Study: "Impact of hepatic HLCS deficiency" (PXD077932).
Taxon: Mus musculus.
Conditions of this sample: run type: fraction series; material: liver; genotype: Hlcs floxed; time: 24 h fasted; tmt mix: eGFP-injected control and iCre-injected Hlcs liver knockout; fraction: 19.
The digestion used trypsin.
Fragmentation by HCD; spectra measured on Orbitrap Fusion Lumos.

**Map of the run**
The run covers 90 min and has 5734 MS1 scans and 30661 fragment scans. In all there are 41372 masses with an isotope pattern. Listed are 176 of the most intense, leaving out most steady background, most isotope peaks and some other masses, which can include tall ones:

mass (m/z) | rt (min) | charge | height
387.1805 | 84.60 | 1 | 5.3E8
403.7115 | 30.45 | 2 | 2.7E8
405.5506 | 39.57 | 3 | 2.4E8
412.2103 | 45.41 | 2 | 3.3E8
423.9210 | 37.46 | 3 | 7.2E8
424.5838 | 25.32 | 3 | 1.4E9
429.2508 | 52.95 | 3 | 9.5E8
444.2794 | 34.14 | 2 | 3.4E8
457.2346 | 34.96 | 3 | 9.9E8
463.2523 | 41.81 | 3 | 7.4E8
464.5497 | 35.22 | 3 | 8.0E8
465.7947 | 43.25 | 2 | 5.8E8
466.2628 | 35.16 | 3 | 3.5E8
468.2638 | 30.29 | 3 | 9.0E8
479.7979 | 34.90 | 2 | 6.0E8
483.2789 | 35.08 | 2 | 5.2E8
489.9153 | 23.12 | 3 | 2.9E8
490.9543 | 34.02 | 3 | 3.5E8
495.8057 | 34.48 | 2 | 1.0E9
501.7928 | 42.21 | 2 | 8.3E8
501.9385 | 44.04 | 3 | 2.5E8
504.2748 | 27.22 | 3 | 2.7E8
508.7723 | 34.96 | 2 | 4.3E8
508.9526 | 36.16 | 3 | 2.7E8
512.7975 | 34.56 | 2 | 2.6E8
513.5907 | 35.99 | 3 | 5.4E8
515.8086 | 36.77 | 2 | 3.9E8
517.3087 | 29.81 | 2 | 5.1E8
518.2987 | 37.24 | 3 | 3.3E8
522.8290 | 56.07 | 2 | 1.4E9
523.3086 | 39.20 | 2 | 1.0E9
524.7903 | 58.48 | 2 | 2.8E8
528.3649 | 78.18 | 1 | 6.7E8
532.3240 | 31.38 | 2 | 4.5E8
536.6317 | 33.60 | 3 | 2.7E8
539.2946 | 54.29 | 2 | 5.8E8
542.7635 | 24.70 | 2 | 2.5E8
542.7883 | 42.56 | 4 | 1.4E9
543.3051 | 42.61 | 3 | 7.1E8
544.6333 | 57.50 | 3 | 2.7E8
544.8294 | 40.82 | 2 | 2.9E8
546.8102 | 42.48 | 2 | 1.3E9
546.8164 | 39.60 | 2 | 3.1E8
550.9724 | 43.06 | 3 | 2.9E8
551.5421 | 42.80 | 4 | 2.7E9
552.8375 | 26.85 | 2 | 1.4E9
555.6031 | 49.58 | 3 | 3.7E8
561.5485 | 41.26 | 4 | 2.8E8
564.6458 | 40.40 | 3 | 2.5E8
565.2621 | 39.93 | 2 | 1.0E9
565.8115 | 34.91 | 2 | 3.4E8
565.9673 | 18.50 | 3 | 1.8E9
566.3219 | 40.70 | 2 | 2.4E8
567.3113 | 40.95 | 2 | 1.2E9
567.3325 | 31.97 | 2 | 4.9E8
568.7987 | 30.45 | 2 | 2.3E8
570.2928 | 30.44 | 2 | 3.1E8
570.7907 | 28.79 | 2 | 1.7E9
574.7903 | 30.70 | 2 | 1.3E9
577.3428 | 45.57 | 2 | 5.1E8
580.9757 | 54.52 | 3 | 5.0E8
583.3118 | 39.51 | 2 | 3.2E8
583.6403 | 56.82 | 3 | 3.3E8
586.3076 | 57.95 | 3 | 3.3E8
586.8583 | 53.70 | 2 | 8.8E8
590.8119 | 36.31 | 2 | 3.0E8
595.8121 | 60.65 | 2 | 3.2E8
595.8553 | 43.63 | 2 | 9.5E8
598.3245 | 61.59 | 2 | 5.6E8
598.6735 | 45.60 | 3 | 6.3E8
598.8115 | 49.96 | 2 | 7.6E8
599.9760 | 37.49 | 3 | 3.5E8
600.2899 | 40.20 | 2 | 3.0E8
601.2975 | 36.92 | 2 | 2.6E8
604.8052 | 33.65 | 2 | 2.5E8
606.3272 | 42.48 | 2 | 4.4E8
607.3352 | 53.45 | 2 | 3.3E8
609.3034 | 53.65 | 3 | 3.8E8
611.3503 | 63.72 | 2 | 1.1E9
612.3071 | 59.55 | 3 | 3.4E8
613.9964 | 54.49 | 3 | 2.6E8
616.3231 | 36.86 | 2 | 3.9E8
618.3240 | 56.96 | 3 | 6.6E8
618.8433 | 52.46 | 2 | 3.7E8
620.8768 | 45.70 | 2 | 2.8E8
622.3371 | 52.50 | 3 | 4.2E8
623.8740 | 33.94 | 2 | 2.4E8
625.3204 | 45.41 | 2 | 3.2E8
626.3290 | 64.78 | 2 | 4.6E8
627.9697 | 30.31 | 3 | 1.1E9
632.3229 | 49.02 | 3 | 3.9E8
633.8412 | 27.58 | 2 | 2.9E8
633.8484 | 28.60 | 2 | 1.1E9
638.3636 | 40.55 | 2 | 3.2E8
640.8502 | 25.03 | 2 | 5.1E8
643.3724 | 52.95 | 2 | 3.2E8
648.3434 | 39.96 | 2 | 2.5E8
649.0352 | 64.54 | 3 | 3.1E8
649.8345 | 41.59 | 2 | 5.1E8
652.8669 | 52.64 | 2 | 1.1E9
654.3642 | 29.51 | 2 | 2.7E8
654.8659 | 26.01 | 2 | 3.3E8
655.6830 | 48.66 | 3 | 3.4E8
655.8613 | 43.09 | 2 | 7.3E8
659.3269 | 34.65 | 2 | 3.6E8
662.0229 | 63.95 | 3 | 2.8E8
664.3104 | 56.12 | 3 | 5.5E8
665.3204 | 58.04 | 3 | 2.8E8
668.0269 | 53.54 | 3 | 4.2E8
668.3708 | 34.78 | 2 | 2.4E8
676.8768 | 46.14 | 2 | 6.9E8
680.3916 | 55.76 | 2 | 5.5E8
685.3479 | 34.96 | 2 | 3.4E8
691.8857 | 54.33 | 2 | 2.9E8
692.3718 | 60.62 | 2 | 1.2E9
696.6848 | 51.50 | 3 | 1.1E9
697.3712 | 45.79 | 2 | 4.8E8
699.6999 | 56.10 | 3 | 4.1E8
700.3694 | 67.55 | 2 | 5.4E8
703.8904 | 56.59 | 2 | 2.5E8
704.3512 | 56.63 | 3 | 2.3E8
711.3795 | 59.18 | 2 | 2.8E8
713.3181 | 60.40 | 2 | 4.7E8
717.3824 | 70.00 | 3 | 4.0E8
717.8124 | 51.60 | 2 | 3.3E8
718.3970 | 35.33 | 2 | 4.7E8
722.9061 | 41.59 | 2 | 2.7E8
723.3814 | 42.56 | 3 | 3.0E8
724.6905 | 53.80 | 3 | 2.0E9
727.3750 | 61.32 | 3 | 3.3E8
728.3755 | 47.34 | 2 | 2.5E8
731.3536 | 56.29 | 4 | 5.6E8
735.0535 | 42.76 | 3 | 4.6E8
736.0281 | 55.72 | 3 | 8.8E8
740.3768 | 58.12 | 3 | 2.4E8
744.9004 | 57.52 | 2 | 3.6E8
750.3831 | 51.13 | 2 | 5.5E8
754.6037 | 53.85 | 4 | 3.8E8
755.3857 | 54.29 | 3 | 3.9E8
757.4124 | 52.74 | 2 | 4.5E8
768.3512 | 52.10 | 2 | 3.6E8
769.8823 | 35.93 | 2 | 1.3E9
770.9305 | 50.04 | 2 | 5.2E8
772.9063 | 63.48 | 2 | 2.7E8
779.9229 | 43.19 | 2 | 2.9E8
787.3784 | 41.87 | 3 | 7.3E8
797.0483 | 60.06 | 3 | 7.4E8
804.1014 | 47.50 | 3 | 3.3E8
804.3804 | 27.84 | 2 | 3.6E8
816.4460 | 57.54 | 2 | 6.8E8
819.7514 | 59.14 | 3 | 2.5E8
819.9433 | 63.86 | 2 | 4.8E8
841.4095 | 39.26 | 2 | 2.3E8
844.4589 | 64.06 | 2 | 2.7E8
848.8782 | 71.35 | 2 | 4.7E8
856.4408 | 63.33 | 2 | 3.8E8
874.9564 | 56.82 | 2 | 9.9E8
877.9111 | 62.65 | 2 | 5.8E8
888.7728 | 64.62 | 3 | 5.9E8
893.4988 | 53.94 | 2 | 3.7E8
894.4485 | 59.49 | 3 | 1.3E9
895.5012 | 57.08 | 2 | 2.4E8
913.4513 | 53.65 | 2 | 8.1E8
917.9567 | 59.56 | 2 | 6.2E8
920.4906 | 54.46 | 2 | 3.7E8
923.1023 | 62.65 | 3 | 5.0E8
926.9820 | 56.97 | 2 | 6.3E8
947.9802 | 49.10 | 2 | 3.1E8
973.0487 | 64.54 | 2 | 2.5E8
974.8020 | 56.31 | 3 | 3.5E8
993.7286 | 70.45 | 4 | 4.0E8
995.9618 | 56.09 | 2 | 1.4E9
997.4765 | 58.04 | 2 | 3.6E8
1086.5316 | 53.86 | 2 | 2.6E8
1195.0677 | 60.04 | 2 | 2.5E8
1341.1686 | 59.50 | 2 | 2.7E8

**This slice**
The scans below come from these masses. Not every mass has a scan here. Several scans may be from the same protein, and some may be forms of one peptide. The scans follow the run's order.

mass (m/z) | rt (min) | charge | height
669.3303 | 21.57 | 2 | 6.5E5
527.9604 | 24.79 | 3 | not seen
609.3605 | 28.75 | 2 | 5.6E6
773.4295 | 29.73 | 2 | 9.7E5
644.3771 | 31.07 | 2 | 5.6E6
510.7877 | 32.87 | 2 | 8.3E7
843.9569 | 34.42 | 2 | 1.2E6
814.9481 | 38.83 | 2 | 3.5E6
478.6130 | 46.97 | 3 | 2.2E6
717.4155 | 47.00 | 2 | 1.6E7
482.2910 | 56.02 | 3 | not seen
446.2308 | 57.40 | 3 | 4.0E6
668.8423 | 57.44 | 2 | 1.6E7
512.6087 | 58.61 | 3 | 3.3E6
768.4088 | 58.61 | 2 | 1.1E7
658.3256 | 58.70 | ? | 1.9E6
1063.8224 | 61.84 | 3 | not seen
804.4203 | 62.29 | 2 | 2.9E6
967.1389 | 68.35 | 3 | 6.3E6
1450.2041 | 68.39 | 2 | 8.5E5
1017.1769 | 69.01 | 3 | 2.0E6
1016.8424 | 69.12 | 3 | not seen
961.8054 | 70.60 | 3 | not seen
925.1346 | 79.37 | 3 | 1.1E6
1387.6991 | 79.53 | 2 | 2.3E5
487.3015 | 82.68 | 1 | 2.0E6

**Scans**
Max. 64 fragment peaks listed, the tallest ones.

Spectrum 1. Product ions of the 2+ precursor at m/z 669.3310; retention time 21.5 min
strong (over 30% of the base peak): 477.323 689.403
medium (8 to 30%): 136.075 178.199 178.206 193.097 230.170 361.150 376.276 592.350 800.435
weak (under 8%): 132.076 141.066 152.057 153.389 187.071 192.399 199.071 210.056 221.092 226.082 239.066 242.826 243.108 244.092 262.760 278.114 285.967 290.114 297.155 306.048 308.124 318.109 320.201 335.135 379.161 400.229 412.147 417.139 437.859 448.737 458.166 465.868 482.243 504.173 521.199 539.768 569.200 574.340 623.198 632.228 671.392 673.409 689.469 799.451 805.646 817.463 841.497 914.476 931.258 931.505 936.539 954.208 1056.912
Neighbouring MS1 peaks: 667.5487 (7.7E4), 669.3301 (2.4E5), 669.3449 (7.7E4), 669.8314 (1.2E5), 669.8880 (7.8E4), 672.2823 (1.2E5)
Interpretation: ADGYNQPDTK(+229.16), probability 0.99
Source protein: Heterogeneous nuclear ribonucleoprotein Q (Syncrip, Q7TMK9)
Fragment ions: 136.075 imm. Y | 187.071 b2 | 193.097 int(GY-CO) | 221.092 int(GY) | 226.082 b3-H2O | 230.170 tag ion | 243.108 int(NQ) | 244.092 b3 | 278.114 int(YN) | 335.135 int(GYN) | 376.276 y1 | 400.229 y5-H2O++ | 477.323 y2 | 504.173 b5-NH3 | 521.199 b5 | 574.340 y3-H2O | 592.350 y3 | 632.228 b6-NH3 | 671.392 y4-H2O | 689.403 y4 | 799.451 y5-H2O | 800.435 y5-NH3 | 817.463 y5 | 914.476 y6-NH3 | 931.505 y6

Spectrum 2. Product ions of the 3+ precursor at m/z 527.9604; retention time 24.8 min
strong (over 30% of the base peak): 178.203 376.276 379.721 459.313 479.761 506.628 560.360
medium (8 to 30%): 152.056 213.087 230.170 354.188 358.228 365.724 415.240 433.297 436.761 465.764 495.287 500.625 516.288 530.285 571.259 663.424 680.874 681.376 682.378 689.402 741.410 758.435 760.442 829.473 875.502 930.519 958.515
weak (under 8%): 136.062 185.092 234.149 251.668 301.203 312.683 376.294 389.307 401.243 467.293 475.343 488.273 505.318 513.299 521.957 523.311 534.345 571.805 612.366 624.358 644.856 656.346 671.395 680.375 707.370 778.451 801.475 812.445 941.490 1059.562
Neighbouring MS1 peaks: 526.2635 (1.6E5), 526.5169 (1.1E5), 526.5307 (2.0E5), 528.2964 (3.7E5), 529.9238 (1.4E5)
Interpretation: (+229.16)-RGSVEAETM(+15.99)K(+229.16), probability 0.99
Source protein: E3 ubiquitin-protein ligase RNF213 (Rnf213, E9Q555)
Fragment ions: 230.170 tag ion | 312.683 y3++ | 376.276 y1 | 379.721 b5++ | 415.240 b6++ | 459.313 y2-CH4SO | 479.761 b7++ | 506.628 prec-CH4SO+++ | 513.299 b3-NH3 | 521.957 prec-H2O+++ | 523.311 y2 | 530.285 b8++ | 560.360 y3-CH4SO | 612.366 b4-NH3 | 624.358 y3 | 689.402 y4-CH4SO | 741.410 b5-NH3 | 758.435 b5 | 760.442 y5-CH4SO | 801.475 a6 | 812.445 b6-NH3 | 829.473 b6 | 930.519 a7 | 941.490 b7-NH3 | 958.515 b7 | 1059.562 b8

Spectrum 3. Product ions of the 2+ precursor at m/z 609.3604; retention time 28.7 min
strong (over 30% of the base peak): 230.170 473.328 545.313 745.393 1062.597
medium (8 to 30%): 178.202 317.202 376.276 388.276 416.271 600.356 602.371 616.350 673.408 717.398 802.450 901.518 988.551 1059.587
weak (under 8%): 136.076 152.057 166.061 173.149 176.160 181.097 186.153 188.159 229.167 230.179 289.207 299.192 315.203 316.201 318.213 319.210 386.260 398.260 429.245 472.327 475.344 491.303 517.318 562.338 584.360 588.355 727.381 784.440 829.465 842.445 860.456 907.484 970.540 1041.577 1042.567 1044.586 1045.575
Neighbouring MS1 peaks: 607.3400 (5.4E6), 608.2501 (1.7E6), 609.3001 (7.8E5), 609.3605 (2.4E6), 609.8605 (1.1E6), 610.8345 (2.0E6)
Interpretation: (+229.16)-SVEAEPK(+229.16), probability 0.99
Source protein: Oxysterol-binding protein-related protein 1 (Osbpl1a, Q91XL9)
Fragment ions: 230.170 tag ion | 289.207 a1 | 317.202 b1 | 376.276 y1 | 388.276 a2 | 398.260 b2-H2O | 416.271 b2 | 473.328 y2 | 517.318 a3 | 545.313 b3 | 584.360 y3-H2O | 588.355 a4 | 600.356 prec-H2O++ | 602.371 y3 | 616.350 b4 | 673.408 y4 | 717.398 a5 | 727.381 b5-H2O | 745.393 b5 | 784.440 y5-H2O | 802.450 y5 | 842.445 b6 | 901.518 y6

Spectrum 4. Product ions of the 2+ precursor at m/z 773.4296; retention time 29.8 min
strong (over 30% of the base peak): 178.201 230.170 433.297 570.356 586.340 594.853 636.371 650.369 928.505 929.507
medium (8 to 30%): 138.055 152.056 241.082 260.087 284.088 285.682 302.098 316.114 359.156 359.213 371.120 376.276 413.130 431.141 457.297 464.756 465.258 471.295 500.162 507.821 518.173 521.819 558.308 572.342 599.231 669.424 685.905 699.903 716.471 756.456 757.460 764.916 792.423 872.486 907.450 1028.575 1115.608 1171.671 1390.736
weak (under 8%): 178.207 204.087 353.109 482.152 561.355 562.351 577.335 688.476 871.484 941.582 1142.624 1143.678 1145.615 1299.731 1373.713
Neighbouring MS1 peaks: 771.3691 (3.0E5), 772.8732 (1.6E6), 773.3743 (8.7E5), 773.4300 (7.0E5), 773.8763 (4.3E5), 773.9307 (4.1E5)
Interpretation: (+229.16)-EK(+229.16)PQTEQVE, probability 0.98
Source protein: Protein-tyrosine sulfotransferase 1 (Tpst1, O70281)
Fragment ions: 230.170 tag ion | 359.156 int(QTE) | 359.213 b1 | 471.295 b4++ | 521.819 b5++ | 577.335 b6-H2O++ | 586.340 b6++ | 650.369 b7++ | 688.476 a2 | 699.903 b8++ | 716.471 b2 | 764.916 prec-NH3++ | 941.582 b4 | 1143.678 a6 | 1171.671 b6 | 1299.731 b7

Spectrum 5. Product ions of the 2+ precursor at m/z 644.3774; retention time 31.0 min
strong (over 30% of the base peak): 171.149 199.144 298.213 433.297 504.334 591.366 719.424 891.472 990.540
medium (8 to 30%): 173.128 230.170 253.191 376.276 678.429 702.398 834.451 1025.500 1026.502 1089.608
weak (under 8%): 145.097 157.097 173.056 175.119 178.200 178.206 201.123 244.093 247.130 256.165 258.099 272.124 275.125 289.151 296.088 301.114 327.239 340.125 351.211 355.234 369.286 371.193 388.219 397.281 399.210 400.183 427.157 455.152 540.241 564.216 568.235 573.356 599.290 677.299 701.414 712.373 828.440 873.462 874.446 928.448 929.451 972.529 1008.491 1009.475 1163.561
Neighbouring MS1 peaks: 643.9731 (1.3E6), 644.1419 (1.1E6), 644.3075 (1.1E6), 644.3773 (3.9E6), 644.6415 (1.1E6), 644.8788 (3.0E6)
Interpretation: VVVVGDQSAGK(+229.16), probability 0.99
Source protein: Dynamin-like GTPase OPA1, mitochondrial (Opa1, P58281)
Fragment ions: 157.097 int(VG) | 171.149 a2 | 173.056 int(GD) | 199.144 b2 | 230.170 tag ion | 244.093 int(DQ) | 256.165 int(VVG) | 272.124 int(VGD) | 298.213 b3 | 301.114 int(GDQ) | 351.211 y5-H2O++ | 355.234 int(VVVG) | 369.286 a4 | 371.193 int(VVGD) | 376.276 y1 | 397.281 b4 | 400.183 int(VGDQ) | 433.297 y2 | 504.334 y3 | 573.356 y4-H2O | 591.366 y4 | 701.414 y5-H2O | 702.398 y5-NH3 | 719.424 y5 | 834.451 y6 | 873.462 y7-H2O | 874.446 y7-NH3 | 891.472 y7 | 972.529 y8-H2O | 990.540 y8 | 1089.608 y9

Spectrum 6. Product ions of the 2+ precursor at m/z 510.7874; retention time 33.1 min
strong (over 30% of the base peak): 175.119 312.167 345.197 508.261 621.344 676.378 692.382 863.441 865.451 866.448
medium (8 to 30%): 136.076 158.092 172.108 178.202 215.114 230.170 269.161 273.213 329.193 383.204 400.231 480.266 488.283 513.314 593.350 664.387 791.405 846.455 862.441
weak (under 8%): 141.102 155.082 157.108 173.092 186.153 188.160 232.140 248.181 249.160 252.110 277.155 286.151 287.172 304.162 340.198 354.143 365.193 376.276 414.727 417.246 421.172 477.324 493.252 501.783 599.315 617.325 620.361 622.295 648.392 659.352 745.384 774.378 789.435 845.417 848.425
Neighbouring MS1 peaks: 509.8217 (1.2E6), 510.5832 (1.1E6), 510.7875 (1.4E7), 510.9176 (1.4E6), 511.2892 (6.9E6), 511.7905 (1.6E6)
Interpretation: (+229.16)-DYIAPGR, probability 0.99
Source protein: Haptoglobin (Hp, Q61646)
Fragment ions: 136.076 imm. Y | 155.082 int(PG) | 157.108 y1-H2O | 158.092 y1-NH3 | 175.119 y1 | 215.114 y2-NH3 | 230.170 tag ion | 232.140 y2 | 249.160 int(YI-CO) | 277.155 int(YI) | 312.167 y3-NH3 | 329.193 y3 | 345.197 b1 | 383.204 y4-NH3 | 400.231 y4 | 480.266 a2 | 501.783 prec-H2O++ | 508.261 b2 | 513.314 y5 | 593.350 a3 | 621.344 b3 | 659.352 y6-NH3 | 664.387 a4 | 676.378 y6 | 692.382 b4 | 789.435 b5 | 846.455 b6

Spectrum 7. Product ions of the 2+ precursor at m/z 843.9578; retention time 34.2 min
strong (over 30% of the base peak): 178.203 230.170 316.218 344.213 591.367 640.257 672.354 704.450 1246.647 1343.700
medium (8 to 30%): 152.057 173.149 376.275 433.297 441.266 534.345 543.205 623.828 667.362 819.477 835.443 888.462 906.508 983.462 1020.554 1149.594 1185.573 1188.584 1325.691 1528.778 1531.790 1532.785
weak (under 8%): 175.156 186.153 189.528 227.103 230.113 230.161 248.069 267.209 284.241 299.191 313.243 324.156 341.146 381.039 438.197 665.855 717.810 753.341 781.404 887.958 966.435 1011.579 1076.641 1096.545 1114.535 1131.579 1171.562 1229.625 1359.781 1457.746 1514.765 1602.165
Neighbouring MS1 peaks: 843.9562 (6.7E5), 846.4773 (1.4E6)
Interpretation: (+229.16)-NPPENSDIGTGK(+229.16), probability 0.99
Source protein: Eukaryotic translation initiation factor 5 (Eif5, P59325)
Fragment ions: 227.103 int(PE) | 230.170 tag ion | 316.218 a1 | 324.156 int(PPE) | 341.146 int(PEN) | 344.213 b1 | 376.275 y1 | 433.297 y2 | 438.197 int(PPEN) | 441.266 b2 | 534.345 y3 | 543.205 int(PENSD) | 591.367 y4 | 623.828 y10++ | 640.257 int(PPENSD) | 667.362 b4 | 672.354 y11++ | 704.450 y5 | 781.404 b5 | 819.477 y6 | 835.443 prec-NH3++ | 906.508 y7 | 966.435 b7-NH3 | 983.462 b7 | 1020.554 y8 | 1096.545 b8 | 1131.579 y9-H2O | 1149.594 y9 | 1229.625 y10-NH3 | 1246.647 y10 | 1325.691 y11-H2O | 1343.700 y11

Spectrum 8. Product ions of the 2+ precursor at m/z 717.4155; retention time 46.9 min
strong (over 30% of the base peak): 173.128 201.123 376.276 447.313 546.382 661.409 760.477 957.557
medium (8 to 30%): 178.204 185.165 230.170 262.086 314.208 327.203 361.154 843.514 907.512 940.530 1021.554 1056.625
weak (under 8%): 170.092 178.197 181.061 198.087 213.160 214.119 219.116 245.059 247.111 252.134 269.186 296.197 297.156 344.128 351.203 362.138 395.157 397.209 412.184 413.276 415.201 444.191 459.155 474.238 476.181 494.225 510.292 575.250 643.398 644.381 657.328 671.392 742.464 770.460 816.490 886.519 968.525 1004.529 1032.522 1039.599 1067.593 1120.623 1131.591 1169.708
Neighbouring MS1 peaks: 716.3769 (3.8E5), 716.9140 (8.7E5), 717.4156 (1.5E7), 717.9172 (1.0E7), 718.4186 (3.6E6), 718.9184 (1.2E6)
Interpretation: TVIVNM(+15.99)VDVAK(+229.16), probability 0.99
Source protein: Eukaryotic translation initiation factor 5 (Eif5, P59325)
Fragment ions: 173.128 a2 | 185.165 int(VI-CO) | 201.123 b2 | 213.160 int(VI) | 214.119 int(VN) | 219.116 int(M(+15.99)V-CO) | 230.170 tag ion | 247.111 int(M(+15.99)V) | 262.086 int(NM(+15.99)) | 296.197 b3-H2O | 314.208 b3 | 327.203 int(IVN) | 361.154 int(VNM(+15.99)) | 362.138 int(M(+15.99)VD) | 376.276 y1 | 413.276 b4 | 447.313 y2 | 474.238 int(IVNM(+15.99)) | 476.181 int(NM(+15.99)VD) | 510.292 b5-NH3 | 546.382 y3 | 643.398 y4-H2O | 644.381 y4-NH3 | 657.328 b6-NH3 | 661.409 y4 | 742.464 y5-H2O | 760.477 y5 | 843.514 y6-CH4SO | 907.512 y6 | 957.557 y7-CH4SO | 1004.529 y7-NH3 | 1021.554 y7 | 1056.625 y8-CH4SO | 1120.623 y8 | 1169.708 y9-CH4SO

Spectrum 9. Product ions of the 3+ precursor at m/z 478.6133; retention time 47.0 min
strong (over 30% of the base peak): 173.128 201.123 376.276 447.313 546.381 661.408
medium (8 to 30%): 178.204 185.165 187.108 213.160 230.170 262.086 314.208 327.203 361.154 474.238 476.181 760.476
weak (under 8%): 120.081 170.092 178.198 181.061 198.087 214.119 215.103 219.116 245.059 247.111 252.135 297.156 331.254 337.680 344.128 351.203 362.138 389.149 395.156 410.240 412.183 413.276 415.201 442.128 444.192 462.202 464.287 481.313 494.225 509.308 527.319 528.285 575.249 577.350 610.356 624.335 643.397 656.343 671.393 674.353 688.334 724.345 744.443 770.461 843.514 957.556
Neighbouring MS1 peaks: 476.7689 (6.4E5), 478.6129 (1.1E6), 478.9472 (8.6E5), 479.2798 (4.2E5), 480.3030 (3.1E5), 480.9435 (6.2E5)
The same neutral mass as scan 8, in a different charge state and at about the same time. The peaks in common include scan 8's b2, b3, b4, y1, y2, y3, y4 and y5.
Interpretation: TVIVNM(+15.99)VDVAK(+229.16), probability 0.99
Source protein: Eukaryotic translation initiation factor 5 (Eif5, P59325)
Fragment ions: 173.128 a2 | 185.165 int(VI-CO) | 187.108 int(VD-CO) | 201.123 b2 | 213.160 int(VI) | 214.119 int(VN) | 215.103 int(VD) | 219.116 int(M(+15.99)V-CO) | 230.170 tag ion | 247.111 int(M(+15.99)V) | 262.086 int(NM(+15.99)) | 314.208 b3 | 327.203 int(IVN) | 361.154 int(VNM(+15.99)) | 362.138 int(M(+15.99)VD) | 376.276 y1 | 413.276 b4 | 447.313 y2 | 474.238 int(IVNM(+15.99)) | 476.181 int(NM(+15.99)VD) | 509.308 b5-H2O | 527.319 b5 | 546.381 y3 | 610.356 b6-CH4SO | 643.397 y4-H2O | 656.343 b6-H2O | 661.408 y4 | 674.353 b6 | 760.476 y5 | 843.514 y6-CH4SO | 957.556 y7-CH4SO

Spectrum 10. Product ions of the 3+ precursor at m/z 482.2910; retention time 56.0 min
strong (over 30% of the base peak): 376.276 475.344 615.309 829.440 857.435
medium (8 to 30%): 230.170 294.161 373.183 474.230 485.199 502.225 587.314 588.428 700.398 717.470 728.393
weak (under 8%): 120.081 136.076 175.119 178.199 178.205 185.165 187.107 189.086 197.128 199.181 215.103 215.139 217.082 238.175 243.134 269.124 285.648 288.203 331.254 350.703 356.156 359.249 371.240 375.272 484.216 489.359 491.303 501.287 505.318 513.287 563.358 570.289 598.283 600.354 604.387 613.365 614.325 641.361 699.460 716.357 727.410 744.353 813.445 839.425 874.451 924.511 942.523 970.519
Interpretation: SERELLEIVK(+229.16), probability 0.99
Source protein: S-adenosylmethionine synthase isoform type-2 (Mat2a, Q3THS6)
Fragment ions: 189.086 a2 | 215.139 int(EL-CO) | 217.082 b2 | 230.170 tag ion | 238.175 y2++ | 243.134 int(EL) | 356.156 b3-NH3 | 359.249 y1-NH3 | 373.183 b3 | 376.276 y1 | 474.230 a4 | 475.344 y2 | 484.216 b4-H2O | 485.199 b4-NH3 | 502.225 b4 | 587.314 a5 | 588.428 y3 | 598.283 b5-NH3 | 615.309 b5 | 699.460 y4-H2O | 700.398 a6 | 717.470 y4 | 728.393 b6 | 829.440 a7 | 839.425 b7-H2O | 857.435 b7 | 942.523 a8 | 970.519 b8

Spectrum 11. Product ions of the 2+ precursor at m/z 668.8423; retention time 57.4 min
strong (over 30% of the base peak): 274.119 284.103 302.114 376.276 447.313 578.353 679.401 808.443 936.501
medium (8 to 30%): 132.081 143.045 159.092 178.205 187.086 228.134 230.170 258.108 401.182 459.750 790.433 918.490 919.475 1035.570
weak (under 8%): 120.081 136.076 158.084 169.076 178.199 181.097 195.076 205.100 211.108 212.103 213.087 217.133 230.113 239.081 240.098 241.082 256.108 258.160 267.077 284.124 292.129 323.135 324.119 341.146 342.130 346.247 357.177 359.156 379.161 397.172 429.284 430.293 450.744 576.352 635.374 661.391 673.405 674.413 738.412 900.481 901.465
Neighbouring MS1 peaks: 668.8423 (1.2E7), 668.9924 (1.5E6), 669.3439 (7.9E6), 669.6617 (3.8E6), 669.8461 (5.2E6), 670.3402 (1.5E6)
Interpretation: DWVQETMAK(+229.16), probability 0.99
Source protein: Haptoglobin (Hp, Q61646)
Fragment ions: 159.092 imm. W | 228.134 int(VQ) | 230.113 int(QE-CO) | 230.170 tag ion | 240.098 int(QE-H2O) | 258.108 int(QE) | 274.119 a2 | 284.103 b2-H2O | 302.114 b2 | 341.146 int(QET-H2O) | 357.177 int(VQE) | 359.156 int(QET) | 376.276 y1 | 401.182 b3 | 447.313 y2 | 459.750 y6-H2O++ | 578.353 y3 | 661.391 y4-H2O | 679.401 y4 | 790.433 y5-H2O | 808.443 y5 | 918.490 y6-H2O | 919.475 y6-NH3 | 936.501 y6 | 1035.570 y7

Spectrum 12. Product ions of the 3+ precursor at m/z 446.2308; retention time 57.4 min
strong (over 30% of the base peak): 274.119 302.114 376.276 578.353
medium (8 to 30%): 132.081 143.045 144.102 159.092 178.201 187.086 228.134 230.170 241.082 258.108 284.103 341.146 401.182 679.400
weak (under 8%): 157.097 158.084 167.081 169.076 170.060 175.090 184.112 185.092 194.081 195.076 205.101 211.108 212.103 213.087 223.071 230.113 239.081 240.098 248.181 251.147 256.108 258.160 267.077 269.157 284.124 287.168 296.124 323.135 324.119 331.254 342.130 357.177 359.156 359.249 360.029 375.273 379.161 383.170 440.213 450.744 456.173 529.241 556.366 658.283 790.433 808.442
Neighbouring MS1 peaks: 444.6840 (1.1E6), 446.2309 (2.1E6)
The same neutral mass as scan 11, at another charge and at about the same time. Recurring here: scan 11's b2, b3, y1, y3, y4 and y5.
Interpretation: DWVQETMAK(+229.16), probability 0.99
Source protein: Haptoglobin (Hp, Q61646)
Fragment ions: 159.092 imm. W | 228.134 int(VQ) | 230.113 int(QE-CO) | 230.170 tag ion | 240.098 int(QE-H2O) | 258.108 int(QE) | 274.119 a2 | 284.103 b2-H2O | 302.114 b2 | 341.146 int(QET-H2O) | 357.177 int(VQE) | 359.156 int(QET) | 359.249 y1-NH3 | 376.276 y1 | 383.170 b3-H2O | 401.182 b3 | 529.241 b4 | 578.353 y3 | 658.283 b5 | 679.400 y4 | 790.433 y5-H2O | 808.442 y5

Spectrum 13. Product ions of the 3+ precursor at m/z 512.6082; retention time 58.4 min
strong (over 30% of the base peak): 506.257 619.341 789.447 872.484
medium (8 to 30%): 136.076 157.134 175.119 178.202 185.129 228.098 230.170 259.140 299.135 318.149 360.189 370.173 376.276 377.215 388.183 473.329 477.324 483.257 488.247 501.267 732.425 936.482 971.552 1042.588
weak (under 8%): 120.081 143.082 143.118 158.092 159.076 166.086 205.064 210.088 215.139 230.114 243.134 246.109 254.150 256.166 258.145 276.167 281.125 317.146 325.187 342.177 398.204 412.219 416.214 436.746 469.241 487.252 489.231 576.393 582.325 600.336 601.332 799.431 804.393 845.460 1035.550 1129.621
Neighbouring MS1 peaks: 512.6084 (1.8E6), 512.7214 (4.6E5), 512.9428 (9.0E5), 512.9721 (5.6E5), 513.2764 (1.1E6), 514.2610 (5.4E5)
Interpretation: IAASSAVM(+15.99)GLIETTR, probability 0.99
Source protein: Enoyl-CoA hydratase domain-containing protein 2, mitochondrial (Echdc2, Q3TLP5)
Fragment ions: 143.082 int(AA) | 157.134 a2 | 158.092 y1-NH3 | 159.076 int(AS) | 175.119 y1 | 185.129 b2 | 205.064 int(M(+15.99)G) | 215.139 int(IE-CO) | 228.098 int(ASS-H2O) | 230.114 int(AAS) | 243.134 int(IE) | 246.109 int(ASS) | 256.166 b3 | 258.145 int(SAV) | 259.140 y2-NH3 | 276.167 y2 | 317.146 int(AASS) | 318.149 int(AVM(+15.99)) | 325.187 b4-H2O | 360.189 y3-NH3 | 377.215 y3 | 412.219 b5-H2O | 483.257 b6-H2O | 488.247 y4-H2O | 489.231 y4-NH3 | 501.267 b6 | 506.257 y4 | 582.325 b7-H2O | 600.336 b7 | 601.332 y5-H2O | 619.341 y5 | 732.425 y6 | 789.447 y7 | 804.393 b9 | 872.484 y8-CH4SO | 936.482 y8 | 971.552 y9-CH4SO | 1035.550 y9 | 1042.588 y10-CH4SO | 1129.621 y11-CH4SO

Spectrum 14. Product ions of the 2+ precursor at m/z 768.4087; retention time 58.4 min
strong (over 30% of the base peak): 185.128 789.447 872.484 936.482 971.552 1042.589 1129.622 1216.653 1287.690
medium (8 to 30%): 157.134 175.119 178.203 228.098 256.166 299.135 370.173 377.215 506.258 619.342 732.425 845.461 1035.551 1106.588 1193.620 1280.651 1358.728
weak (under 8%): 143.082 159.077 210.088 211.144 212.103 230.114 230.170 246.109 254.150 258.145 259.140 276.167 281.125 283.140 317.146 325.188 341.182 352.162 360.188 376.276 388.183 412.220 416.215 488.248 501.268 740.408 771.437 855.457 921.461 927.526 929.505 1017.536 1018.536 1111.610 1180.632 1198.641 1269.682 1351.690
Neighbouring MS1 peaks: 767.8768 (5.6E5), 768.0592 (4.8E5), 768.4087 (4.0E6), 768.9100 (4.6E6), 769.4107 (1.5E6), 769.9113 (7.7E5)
The same neutral mass as scan 13, at another charge and at about the same time. Shared peaks include scan 13's y2, y3, y4, y5, y6, y7, y8 and y9.
Interpretation: IAASSAVM(+15.99)GLIETTR, probability 0.99
Source protein: Enoyl-CoA hydratase domain-containing protein 2, mitochondrial (Echdc2, Q3TLP5)
Fragment ions: 143.082 int(AA) | 157.134 a2 | 159.077 int(AS) | 175.119 y1 | 185.128 b2 | 212.103 int(AAS-H2O) | 228.098 int(ASS-H2O) | 230.114 int(AAS) | 246.109 int(ASS) | 256.166 b3 | 258.145 int(SAV) | 259.140 y2-NH3 | 276.167 y2 | 317.146 int(AASS) | 325.188 b4-H2O | 360.188 y3-NH3 | 377.215 y3 | 412.220 b5-H2O | 488.248 y4-H2O | 501.268 b6 | 506.258 y4 | 619.342 y5 | 732.425 y6 | 771.437 y7-H2O | 789.447 y7 | 872.484 y8-CH4SO | 936.482 y8 | 971.552 y9-CH4SO | 1017.536 y9-H2O | 1035.551 y9 | 1042.589 y10-CH4SO | 1106.588 y10 | 1129.622 y11-CH4SO | 1193.620 y11 | 1216.653 y12-CH4SO | 1280.651 y12 | 1287.690 y13-CH4SO | 1351.690 y13 | 1358.728 y14-CH4SO

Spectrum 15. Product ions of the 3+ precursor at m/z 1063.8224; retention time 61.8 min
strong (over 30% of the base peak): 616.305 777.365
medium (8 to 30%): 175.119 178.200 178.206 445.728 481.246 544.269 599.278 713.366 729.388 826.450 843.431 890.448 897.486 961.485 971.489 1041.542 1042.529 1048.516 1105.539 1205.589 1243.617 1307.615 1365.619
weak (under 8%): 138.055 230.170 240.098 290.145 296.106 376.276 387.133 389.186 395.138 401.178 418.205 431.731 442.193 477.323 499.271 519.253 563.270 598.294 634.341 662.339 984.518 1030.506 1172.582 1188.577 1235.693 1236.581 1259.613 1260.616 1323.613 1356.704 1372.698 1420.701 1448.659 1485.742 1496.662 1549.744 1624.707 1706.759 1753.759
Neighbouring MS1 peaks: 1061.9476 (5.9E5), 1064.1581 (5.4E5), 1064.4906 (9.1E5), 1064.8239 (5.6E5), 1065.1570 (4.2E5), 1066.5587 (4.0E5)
Interpretation: (+229.16)-GM(+15.99)EVDIASGMAIEQM(+15.99)C(+57.02)YAQNIPTQDR, probability 0.75; alternatively (+229.16)-GM(+15.99)EVDIASGM(+15.99)AIEQMC(+57.02)YAQNIPTQDR, probability 0.20
These differ only in where the modification sits.
Source protein: Enoyl-CoA hydratase domain-containing protein 2, mitochondrial (Echdc2, Q3TLP5)
Fragment ions, assuming the first: 175.119 y1 | 230.170 tag ion | 290.145 y2 | 395.138 int(C(+57.02)YA) | 401.178 y3-NH3 | 418.205 y3 | 442.193 int(PTQD) | 499.271 b3-CH4SO | 519.253 y4 | 563.270 b3 | 598.294 y5-H2O | 599.278 y5-NH3 | 616.305 y5 | 634.341 a4 | 662.339 b4 | 713.366 b5-CH4SO | 729.388 y6 | 777.365 b5 | 826.450 b6-CH4SO | 843.431 y7 | 890.448 b6 | 897.486 b7-CH4SO | 961.485 b7 | 971.489 y8 | 984.518 b8-CH4SO | 1030.506 b8-H2O | 1041.542 b9-CH4SO | 1042.529 y9 | 1048.516 b8 | 1105.539 b9 | 1172.582 b10-CH4SO | 1205.589 y10 | 1236.581 b10 | 1243.617 b11-CH4SO | 1307.615 b11 | 1356.704 b12-CH4SO | 1365.619 y11 | 1420.701 b12 | 1448.659 y12-CH4SO | 1485.742 b13-CH4SO | 1549.744 b13

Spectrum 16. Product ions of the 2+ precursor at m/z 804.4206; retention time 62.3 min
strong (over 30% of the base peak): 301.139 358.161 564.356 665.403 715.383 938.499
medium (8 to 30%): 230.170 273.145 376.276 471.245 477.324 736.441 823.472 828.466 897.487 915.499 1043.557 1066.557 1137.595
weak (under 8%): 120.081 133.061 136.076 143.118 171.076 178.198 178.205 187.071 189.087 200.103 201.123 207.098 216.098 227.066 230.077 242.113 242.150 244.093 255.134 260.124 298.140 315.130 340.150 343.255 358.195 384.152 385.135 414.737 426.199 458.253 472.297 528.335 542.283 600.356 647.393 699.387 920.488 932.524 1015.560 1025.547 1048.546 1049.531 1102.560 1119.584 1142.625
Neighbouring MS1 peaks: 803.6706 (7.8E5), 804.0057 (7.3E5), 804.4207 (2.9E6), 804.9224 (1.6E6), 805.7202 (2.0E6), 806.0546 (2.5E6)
Interpretation: (+229.16)-LEQDISQVTSATS, probability 0.99
Source protein: UPF0449 protein C19orf25 homolog (Q9D7E4)
Fragment ions: 189.087 y2-H2O | 207.098 y2 | 230.170 tag ion | 260.124 y3-H2O | 343.255 b1 | 472.297 b2 | 600.356 b3 | 715.383 b4 | 828.466 b5 | 897.487 b6-H2O | 915.499 b6 | 1015.560 a7 | 1025.547 b7-H2O | 1043.557 b7 | 1142.625 b8

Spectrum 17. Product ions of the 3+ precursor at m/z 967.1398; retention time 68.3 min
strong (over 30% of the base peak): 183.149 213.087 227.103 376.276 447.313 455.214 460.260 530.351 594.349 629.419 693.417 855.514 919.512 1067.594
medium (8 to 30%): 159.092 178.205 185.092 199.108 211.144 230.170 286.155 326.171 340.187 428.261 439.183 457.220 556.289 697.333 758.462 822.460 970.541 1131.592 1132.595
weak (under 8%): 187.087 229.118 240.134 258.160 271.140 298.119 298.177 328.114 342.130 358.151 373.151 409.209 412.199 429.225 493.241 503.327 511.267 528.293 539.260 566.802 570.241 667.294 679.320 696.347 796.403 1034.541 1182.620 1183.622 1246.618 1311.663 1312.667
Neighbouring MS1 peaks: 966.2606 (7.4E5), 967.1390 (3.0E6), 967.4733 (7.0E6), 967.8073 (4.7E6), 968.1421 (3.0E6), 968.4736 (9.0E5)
Interpretation: VWGNVGTVEWADPIEDPDPEVM(+15.99)AK(+229.16), probability 0.99
Source protein: Heterogeneous nuclear ribonucleoprotein Q (Syncrip, Q7TMK9)
Fragment ions: 159.092 imm. W | 230.170 tag ion | 258.160 a2 | 271.140 int(GNV) | 286.155 b2 | 326.171 int(DPI) | 328.114 int(DPD) | 340.187 int(PIE) | 342.130 int(EDP) | 358.151 int(WGN) | 373.151 int(WAD) | 376.276 y1 | 428.261 y6-CH4SO++ | 429.225 a4 | 439.183 int(PDPE) | 447.313 y2 | 455.214 int(DPIE) | 457.220 b4 | 460.260 y6++ | 528.293 a5 | 530.351 y3-CH4SO | 539.260 b5-NH3 | 556.289 b5 | 594.349 y3 | 629.419 y4-CH4SO | 667.294 int(PIEDPD) | 693.417 y4 | 696.347 b7-H2O | 697.333 b7-NH3 | 758.462 y5-CH4SO | 796.403 b8-NH3 | 822.460 y5 | 855.514 y6-CH4SO | 919.512 y6 | 970.541 y7-CH4SO | 1034.541 y7 | 1067.594 y8-CH4SO | 1131.592 y8 | 1132.595 y8 iso1 | 1182.620 y9-CH4SO | 1183.622 y9-CH4SO iso1 | 1246.618 y9 | 1311.663 y10-CH4SO | 1312.667 y10-CH4SO iso1

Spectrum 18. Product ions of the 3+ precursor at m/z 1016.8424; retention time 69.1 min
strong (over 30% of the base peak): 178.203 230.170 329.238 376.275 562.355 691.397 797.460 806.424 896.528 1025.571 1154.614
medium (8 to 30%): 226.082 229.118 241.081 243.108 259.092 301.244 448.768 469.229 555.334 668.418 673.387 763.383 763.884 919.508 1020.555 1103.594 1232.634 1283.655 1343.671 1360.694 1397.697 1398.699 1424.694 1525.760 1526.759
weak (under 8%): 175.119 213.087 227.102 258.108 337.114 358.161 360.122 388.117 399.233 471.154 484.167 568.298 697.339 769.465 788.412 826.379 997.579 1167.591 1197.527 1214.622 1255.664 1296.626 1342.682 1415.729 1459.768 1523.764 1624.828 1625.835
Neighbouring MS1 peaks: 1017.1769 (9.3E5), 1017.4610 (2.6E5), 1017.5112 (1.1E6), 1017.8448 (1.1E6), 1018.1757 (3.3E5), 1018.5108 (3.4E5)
Interpretation: (+229.16)-VPELEVEEENQVQEM(+15.99)TLDEWK(+229.16), probability 0.99
Source protein: Intracellular hyaluronan-binding protein 4 (Habp4, Q9JKS5)
Fragment ions: 227.102 int(PE) | 229.118 int(EV) | 230.170 tag ion | 241.081 int(EE-H2O) | 243.108 int(NQ) | 258.108 int(QE) | 259.092 int(EE) | 301.244 a1 | 329.238 b1 | 358.161 int(EVE) | 376.275 y1 | 469.229 int(PELE) | 555.334 b3 | 562.355 y2 | 568.298 int(PELEV) | 668.418 b4 | 673.387 y3-H2O | 691.397 y3 | 697.339 int(PELEVE) | 769.465 a5 | 788.412 y4-H2O | 797.460 b5 | 806.424 y4 | 896.528 b6 | 919.508 y5 | 997.579 a7 | 1020.555 y6 | 1025.571 b7 | 1103.594 y7-CH4SO | 1154.614 b8 | 1167.591 y7 | 1232.634 y8-CH4SO | 1255.664 a9 | 1283.655 b9 | 1296.626 y8 | 1360.694 y9-CH4SO | 1397.697 b10 | 1398.699 b10 iso1 | 1424.694 y9 | 1459.768 y10-CH4SO | 1523.764 y10 | 1525.760 b11 | 1526.759 b11 iso1 | 1624.828 b12 | 1625.835 b12 iso1

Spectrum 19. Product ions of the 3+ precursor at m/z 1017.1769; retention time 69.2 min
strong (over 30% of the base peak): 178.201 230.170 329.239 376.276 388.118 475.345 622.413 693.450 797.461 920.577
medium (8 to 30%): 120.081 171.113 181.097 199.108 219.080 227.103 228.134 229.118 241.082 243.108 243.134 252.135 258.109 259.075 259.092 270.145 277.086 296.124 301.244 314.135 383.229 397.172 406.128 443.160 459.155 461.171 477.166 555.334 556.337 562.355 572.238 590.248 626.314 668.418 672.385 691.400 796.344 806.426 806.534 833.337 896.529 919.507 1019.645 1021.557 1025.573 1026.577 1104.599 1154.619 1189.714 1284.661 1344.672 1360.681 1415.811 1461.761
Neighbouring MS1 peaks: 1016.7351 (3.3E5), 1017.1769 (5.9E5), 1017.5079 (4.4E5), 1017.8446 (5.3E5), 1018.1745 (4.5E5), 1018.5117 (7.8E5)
Interpretation: (+229.16)-VPELEVEEENQVQEM(+15.99)TLDEWK(+229.16) selected as M+1, probability 0.98
Source protein: Intracellular hyaluronan-binding protein 4 (Habp4, Q9JKS5)
Fragment ions: 230.170 tag ion | 301.244 a1 | 329.239 b1 | 376.276 y1 | 555.334 b3 | 556.337 b3 iso1 | 562.355 y2 | 668.418 b4 | 691.400 y3 | 797.461 b5 | 806.426 y4 | 896.529 b6 | 919.507 y5 | 1025.573 b7 | 1026.577 b7 iso1 | 1154.619 b8

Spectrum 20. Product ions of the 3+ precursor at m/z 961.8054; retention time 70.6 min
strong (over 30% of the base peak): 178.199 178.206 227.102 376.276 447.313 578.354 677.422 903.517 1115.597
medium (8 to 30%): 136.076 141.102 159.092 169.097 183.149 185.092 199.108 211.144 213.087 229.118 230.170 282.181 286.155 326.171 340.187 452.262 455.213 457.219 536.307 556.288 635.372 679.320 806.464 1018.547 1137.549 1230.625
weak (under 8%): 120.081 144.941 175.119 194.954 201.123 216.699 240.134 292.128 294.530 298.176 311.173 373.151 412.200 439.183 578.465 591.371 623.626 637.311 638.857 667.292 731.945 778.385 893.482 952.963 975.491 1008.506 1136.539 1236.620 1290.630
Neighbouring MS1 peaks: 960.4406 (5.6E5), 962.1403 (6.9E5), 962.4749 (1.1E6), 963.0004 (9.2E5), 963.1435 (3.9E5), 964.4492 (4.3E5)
Against scan 17, this peptide measures about 16.00 Da lighter. The peaks in common include scan 17's b2, b4, b5, y1 and y2. Moved by the same mass, divided by the ion's charge: that scan's y3 to 578.354, y4 to 677.422, y5 to 806.464, y6 to 903.517, y6++ to 452.262.
Interpretation: VWGNVGTVEWADPIEDPDPEVMAK(+229.16), probability 0.99
Source protein: Heterogeneous nuclear ribonucleoprotein Q (Syncrip, Q7TMK9)
Fragment ions: 159.092 imm. W | 183.149 int(PI-CO) | 185.092 int(DP-CO) | 199.108 int(PE-CO) | 201.123 int(TV) | 211.144 int(PI) | 213.087 int(DP) | 227.102 int(PE) | 229.118 int(VE) | 230.170 tag ion | 286.155 b2 | 326.171 int(DPI) | 340.187 int(PIE) | 373.151 int(WAD) | 376.276 y1 | 439.183 int(PDPE) | 447.313 y2 | 452.262 y6++ | 455.213 int(DPIE) | 457.219 b4 | 556.288 b5 | 578.354 y3 | 667.292 int(PIEDPD) | 677.422 y4 | 806.464 y5 | 903.517 y6 | 1018.547 y7 | 1115.597 y8 | 1230.625 y9 | 1290.630 y22-H2O++

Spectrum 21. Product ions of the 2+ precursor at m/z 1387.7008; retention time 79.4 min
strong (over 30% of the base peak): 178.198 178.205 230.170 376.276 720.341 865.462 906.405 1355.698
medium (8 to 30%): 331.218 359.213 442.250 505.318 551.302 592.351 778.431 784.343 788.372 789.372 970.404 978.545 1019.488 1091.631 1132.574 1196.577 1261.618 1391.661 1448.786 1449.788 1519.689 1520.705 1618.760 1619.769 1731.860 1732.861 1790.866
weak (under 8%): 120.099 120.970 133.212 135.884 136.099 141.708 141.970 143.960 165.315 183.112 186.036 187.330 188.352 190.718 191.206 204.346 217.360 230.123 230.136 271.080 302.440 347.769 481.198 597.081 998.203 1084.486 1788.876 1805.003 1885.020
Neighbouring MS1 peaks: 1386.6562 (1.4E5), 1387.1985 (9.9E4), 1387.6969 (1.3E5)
Interpretation: (+229.16)-EM(+15.99)YDADLLEEEVIISWSEK(+229.16) selected as M+1, probability 0.99
Source protein: Eukaryotic translation initiation factor 5 (Eif5, P59325)
Fragment ions: 230.170 tag ion | 331.218 a1 | 359.213 b1 | 376.276 y1 | 442.250 b2-CH4SO | 505.318 y2 | 592.351 y3 | 720.341 b4-CH4SO | 778.431 y4 | 784.343 b4 | 865.462 y5 | 906.405 b6-CH4SO | 970.404 b6 | 978.545 y6 | 1019.488 b7-CH4SO | 1091.631 y7 | 1132.574 b8-CH4SO | 1196.577 b8 | 1261.618 b9-CH4SO | 1448.786 y10 | 1449.788 y10 iso1 | 1618.760 b12-CH4SO | 1619.769 b12-CH4SO iso1 | 1731.860 b13-CH4SO | 1732.861 b13-CH4SO iso1

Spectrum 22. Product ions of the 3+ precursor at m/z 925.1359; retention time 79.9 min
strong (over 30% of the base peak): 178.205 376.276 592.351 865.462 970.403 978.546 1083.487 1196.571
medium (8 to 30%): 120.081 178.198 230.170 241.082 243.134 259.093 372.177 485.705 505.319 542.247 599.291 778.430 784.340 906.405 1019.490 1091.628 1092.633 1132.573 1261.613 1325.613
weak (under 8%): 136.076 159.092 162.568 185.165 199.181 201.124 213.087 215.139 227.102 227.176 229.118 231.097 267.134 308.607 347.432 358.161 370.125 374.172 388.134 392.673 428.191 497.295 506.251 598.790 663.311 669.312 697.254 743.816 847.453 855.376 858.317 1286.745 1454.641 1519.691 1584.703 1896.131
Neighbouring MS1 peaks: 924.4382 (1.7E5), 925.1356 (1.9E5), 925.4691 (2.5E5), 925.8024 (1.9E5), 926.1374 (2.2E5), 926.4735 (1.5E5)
Interpretation: (+229.16)-EM(+15.99)YDADLLEEEVIISWSEK(+229.16), probability 0.99
Source protein: Eukaryotic translation initiation factor 5 (Eif5, P59325)
Fragment ions: 136.076 imm. Y | 159.092 imm. W | 199.181 int(LL-CO) | 201.124 int(IS) | 215.139 int(LE-CO) | 227.176 int(LL) | 229.118 int(DL) | 230.170 tag ion | 231.097 int(EE-CO) | 241.082 int(EE-H2O) | 243.134 int(LE) | 259.093 int(EE) | 358.161 int(EEV) | 370.125 int(EEE-H2O) | 372.177 int(LEE) | 376.276 y1 | 388.134 int(EEE) | 505.319 y2 | 506.251 b2 | 592.351 y3 | 669.312 b3 | 778.430 y4 | 784.340 b4 | 847.453 y5-H2O | 855.376 b5 | 865.462 y5 | 906.405 b6-CH4SO | 970.403 b6 | 978.546 y6 | 1019.490 b7-CH4SO | 1083.487 b7 | 1091.628 y7 | 1092.633 y7 iso1 | 1132.573 b8-CH4SO | 1196.571 b8 | 1261.613 b9-CH4SO | 1325.613 b9 | 1519.691 b11-CH4SO

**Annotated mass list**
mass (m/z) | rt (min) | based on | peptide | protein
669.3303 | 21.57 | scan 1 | ADGYNQPDTK(+229.16) | Syncrip
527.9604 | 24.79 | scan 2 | (+229.16)-RGSVEAETM(+15.99)K(+229.16) | Rnf213
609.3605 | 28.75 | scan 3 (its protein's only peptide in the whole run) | (+229.16)-SVEAEPK(+229.16) | Osbpl1a (rests on one peptide)
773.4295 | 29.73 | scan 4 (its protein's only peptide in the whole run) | (+229.16)-EK(+229.16)PQTEQVE | Tpst1 (rests on one peptide)
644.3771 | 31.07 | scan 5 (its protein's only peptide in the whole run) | VVVVGDQSAGK(+229.16) | Opa1 (rests on one peptide)
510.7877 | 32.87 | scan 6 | (+229.16)-DYIAPGR | Hp
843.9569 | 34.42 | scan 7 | (+229.16)-NPPENSDIGTGK(+229.16) | Eif5
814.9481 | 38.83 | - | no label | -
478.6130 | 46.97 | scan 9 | TVIVNM(+15.99)VDVAK(+229.16) | Eif5
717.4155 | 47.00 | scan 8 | TVIVNM(+15.99)VDVAK(+229.16) | Eif5
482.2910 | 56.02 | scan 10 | SERELLEIVK(+229.16) | Mat2a
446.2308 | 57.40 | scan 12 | DWVQETMAK(+229.16) | Hp
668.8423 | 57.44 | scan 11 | DWVQETMAK(+229.16) | Hp
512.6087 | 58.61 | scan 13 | IAASSAVM(+15.99)GLIETTR | Echdc2
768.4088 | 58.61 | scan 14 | IAASSAVM(+15.99)GLIETTR | Echdc2
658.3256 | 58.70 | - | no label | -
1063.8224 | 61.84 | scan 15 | (+229.16)-GM(+15.99)EVDIASGMAIEQM(+15.99)C(+57.02)YAQNIPTQDR (site uncertain) | Echdc2
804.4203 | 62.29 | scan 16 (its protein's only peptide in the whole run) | (+229.16)-LEQDISQVTSATS | UPF0449 protein C19orf25 homolog (Q9D7E4) (rests on one peptide)
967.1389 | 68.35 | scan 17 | VWGNVGTVEWADPIEDPDPEVM(+15.99)AK(+229.16) | Syncrip
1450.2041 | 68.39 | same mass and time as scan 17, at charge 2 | VWGNVGTVEWADPIEDPDPEVM(+15.99)AK(+229.16) | Syncrip
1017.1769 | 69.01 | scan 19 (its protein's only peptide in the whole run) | (+229.16)-VPELEVEEENQVQEM(+15.99)TLDEWK(+229.16) selected as M+1 | Habp4 (rests on one peptide)
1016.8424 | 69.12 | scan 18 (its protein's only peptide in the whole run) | (+229.16)-VPELEVEEENQVQEM(+15.99)TLDEWK(+229.16) | Habp4 (rests on one peptide)
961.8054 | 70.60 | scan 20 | VWGNVGTVEWADPIEDPDPEVMAK(+229.16) | Syncrip
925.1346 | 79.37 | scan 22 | (+229.16)-EM(+15.99)YDADLLEEEVIISWSEK(+229.16) | Eif5
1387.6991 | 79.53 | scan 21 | (+229.16)-EM(+15.99)YDADLLEEEVIISWSEK(+229.16) selected as M+1 | Eif5
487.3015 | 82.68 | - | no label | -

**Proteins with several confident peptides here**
- Scans 1, 17 and 20: 2 peptides of Heterogeneous nuclear ribonucleoprotein Q (Syncrip, Q7TMK9). These scans cover residues 313-336 and 567-576 of its 623 residues.
- Scans 6, 11 and 12: 2 peptides of Haptoglobin (Hp, Q61646). These scans cover residues 212-218 and 338-346 of its 347 residues.
- Scans 7, 8, 9, 21 and 22: 3 peptides of Eukaryotic translation initiation factor 5 (Eif5, P59325). These scans cover residues 34-44, 144-155 and 337-355 of its 429 residues.
- Scans 13, 14 and 15: 2 peptides of Enoyl-CoA hydratase domain-containing protein 2, mitochondrial (Echdc2, Q3TLP5). These scans cover residues 155-169 and 253-278 of its 296 residues.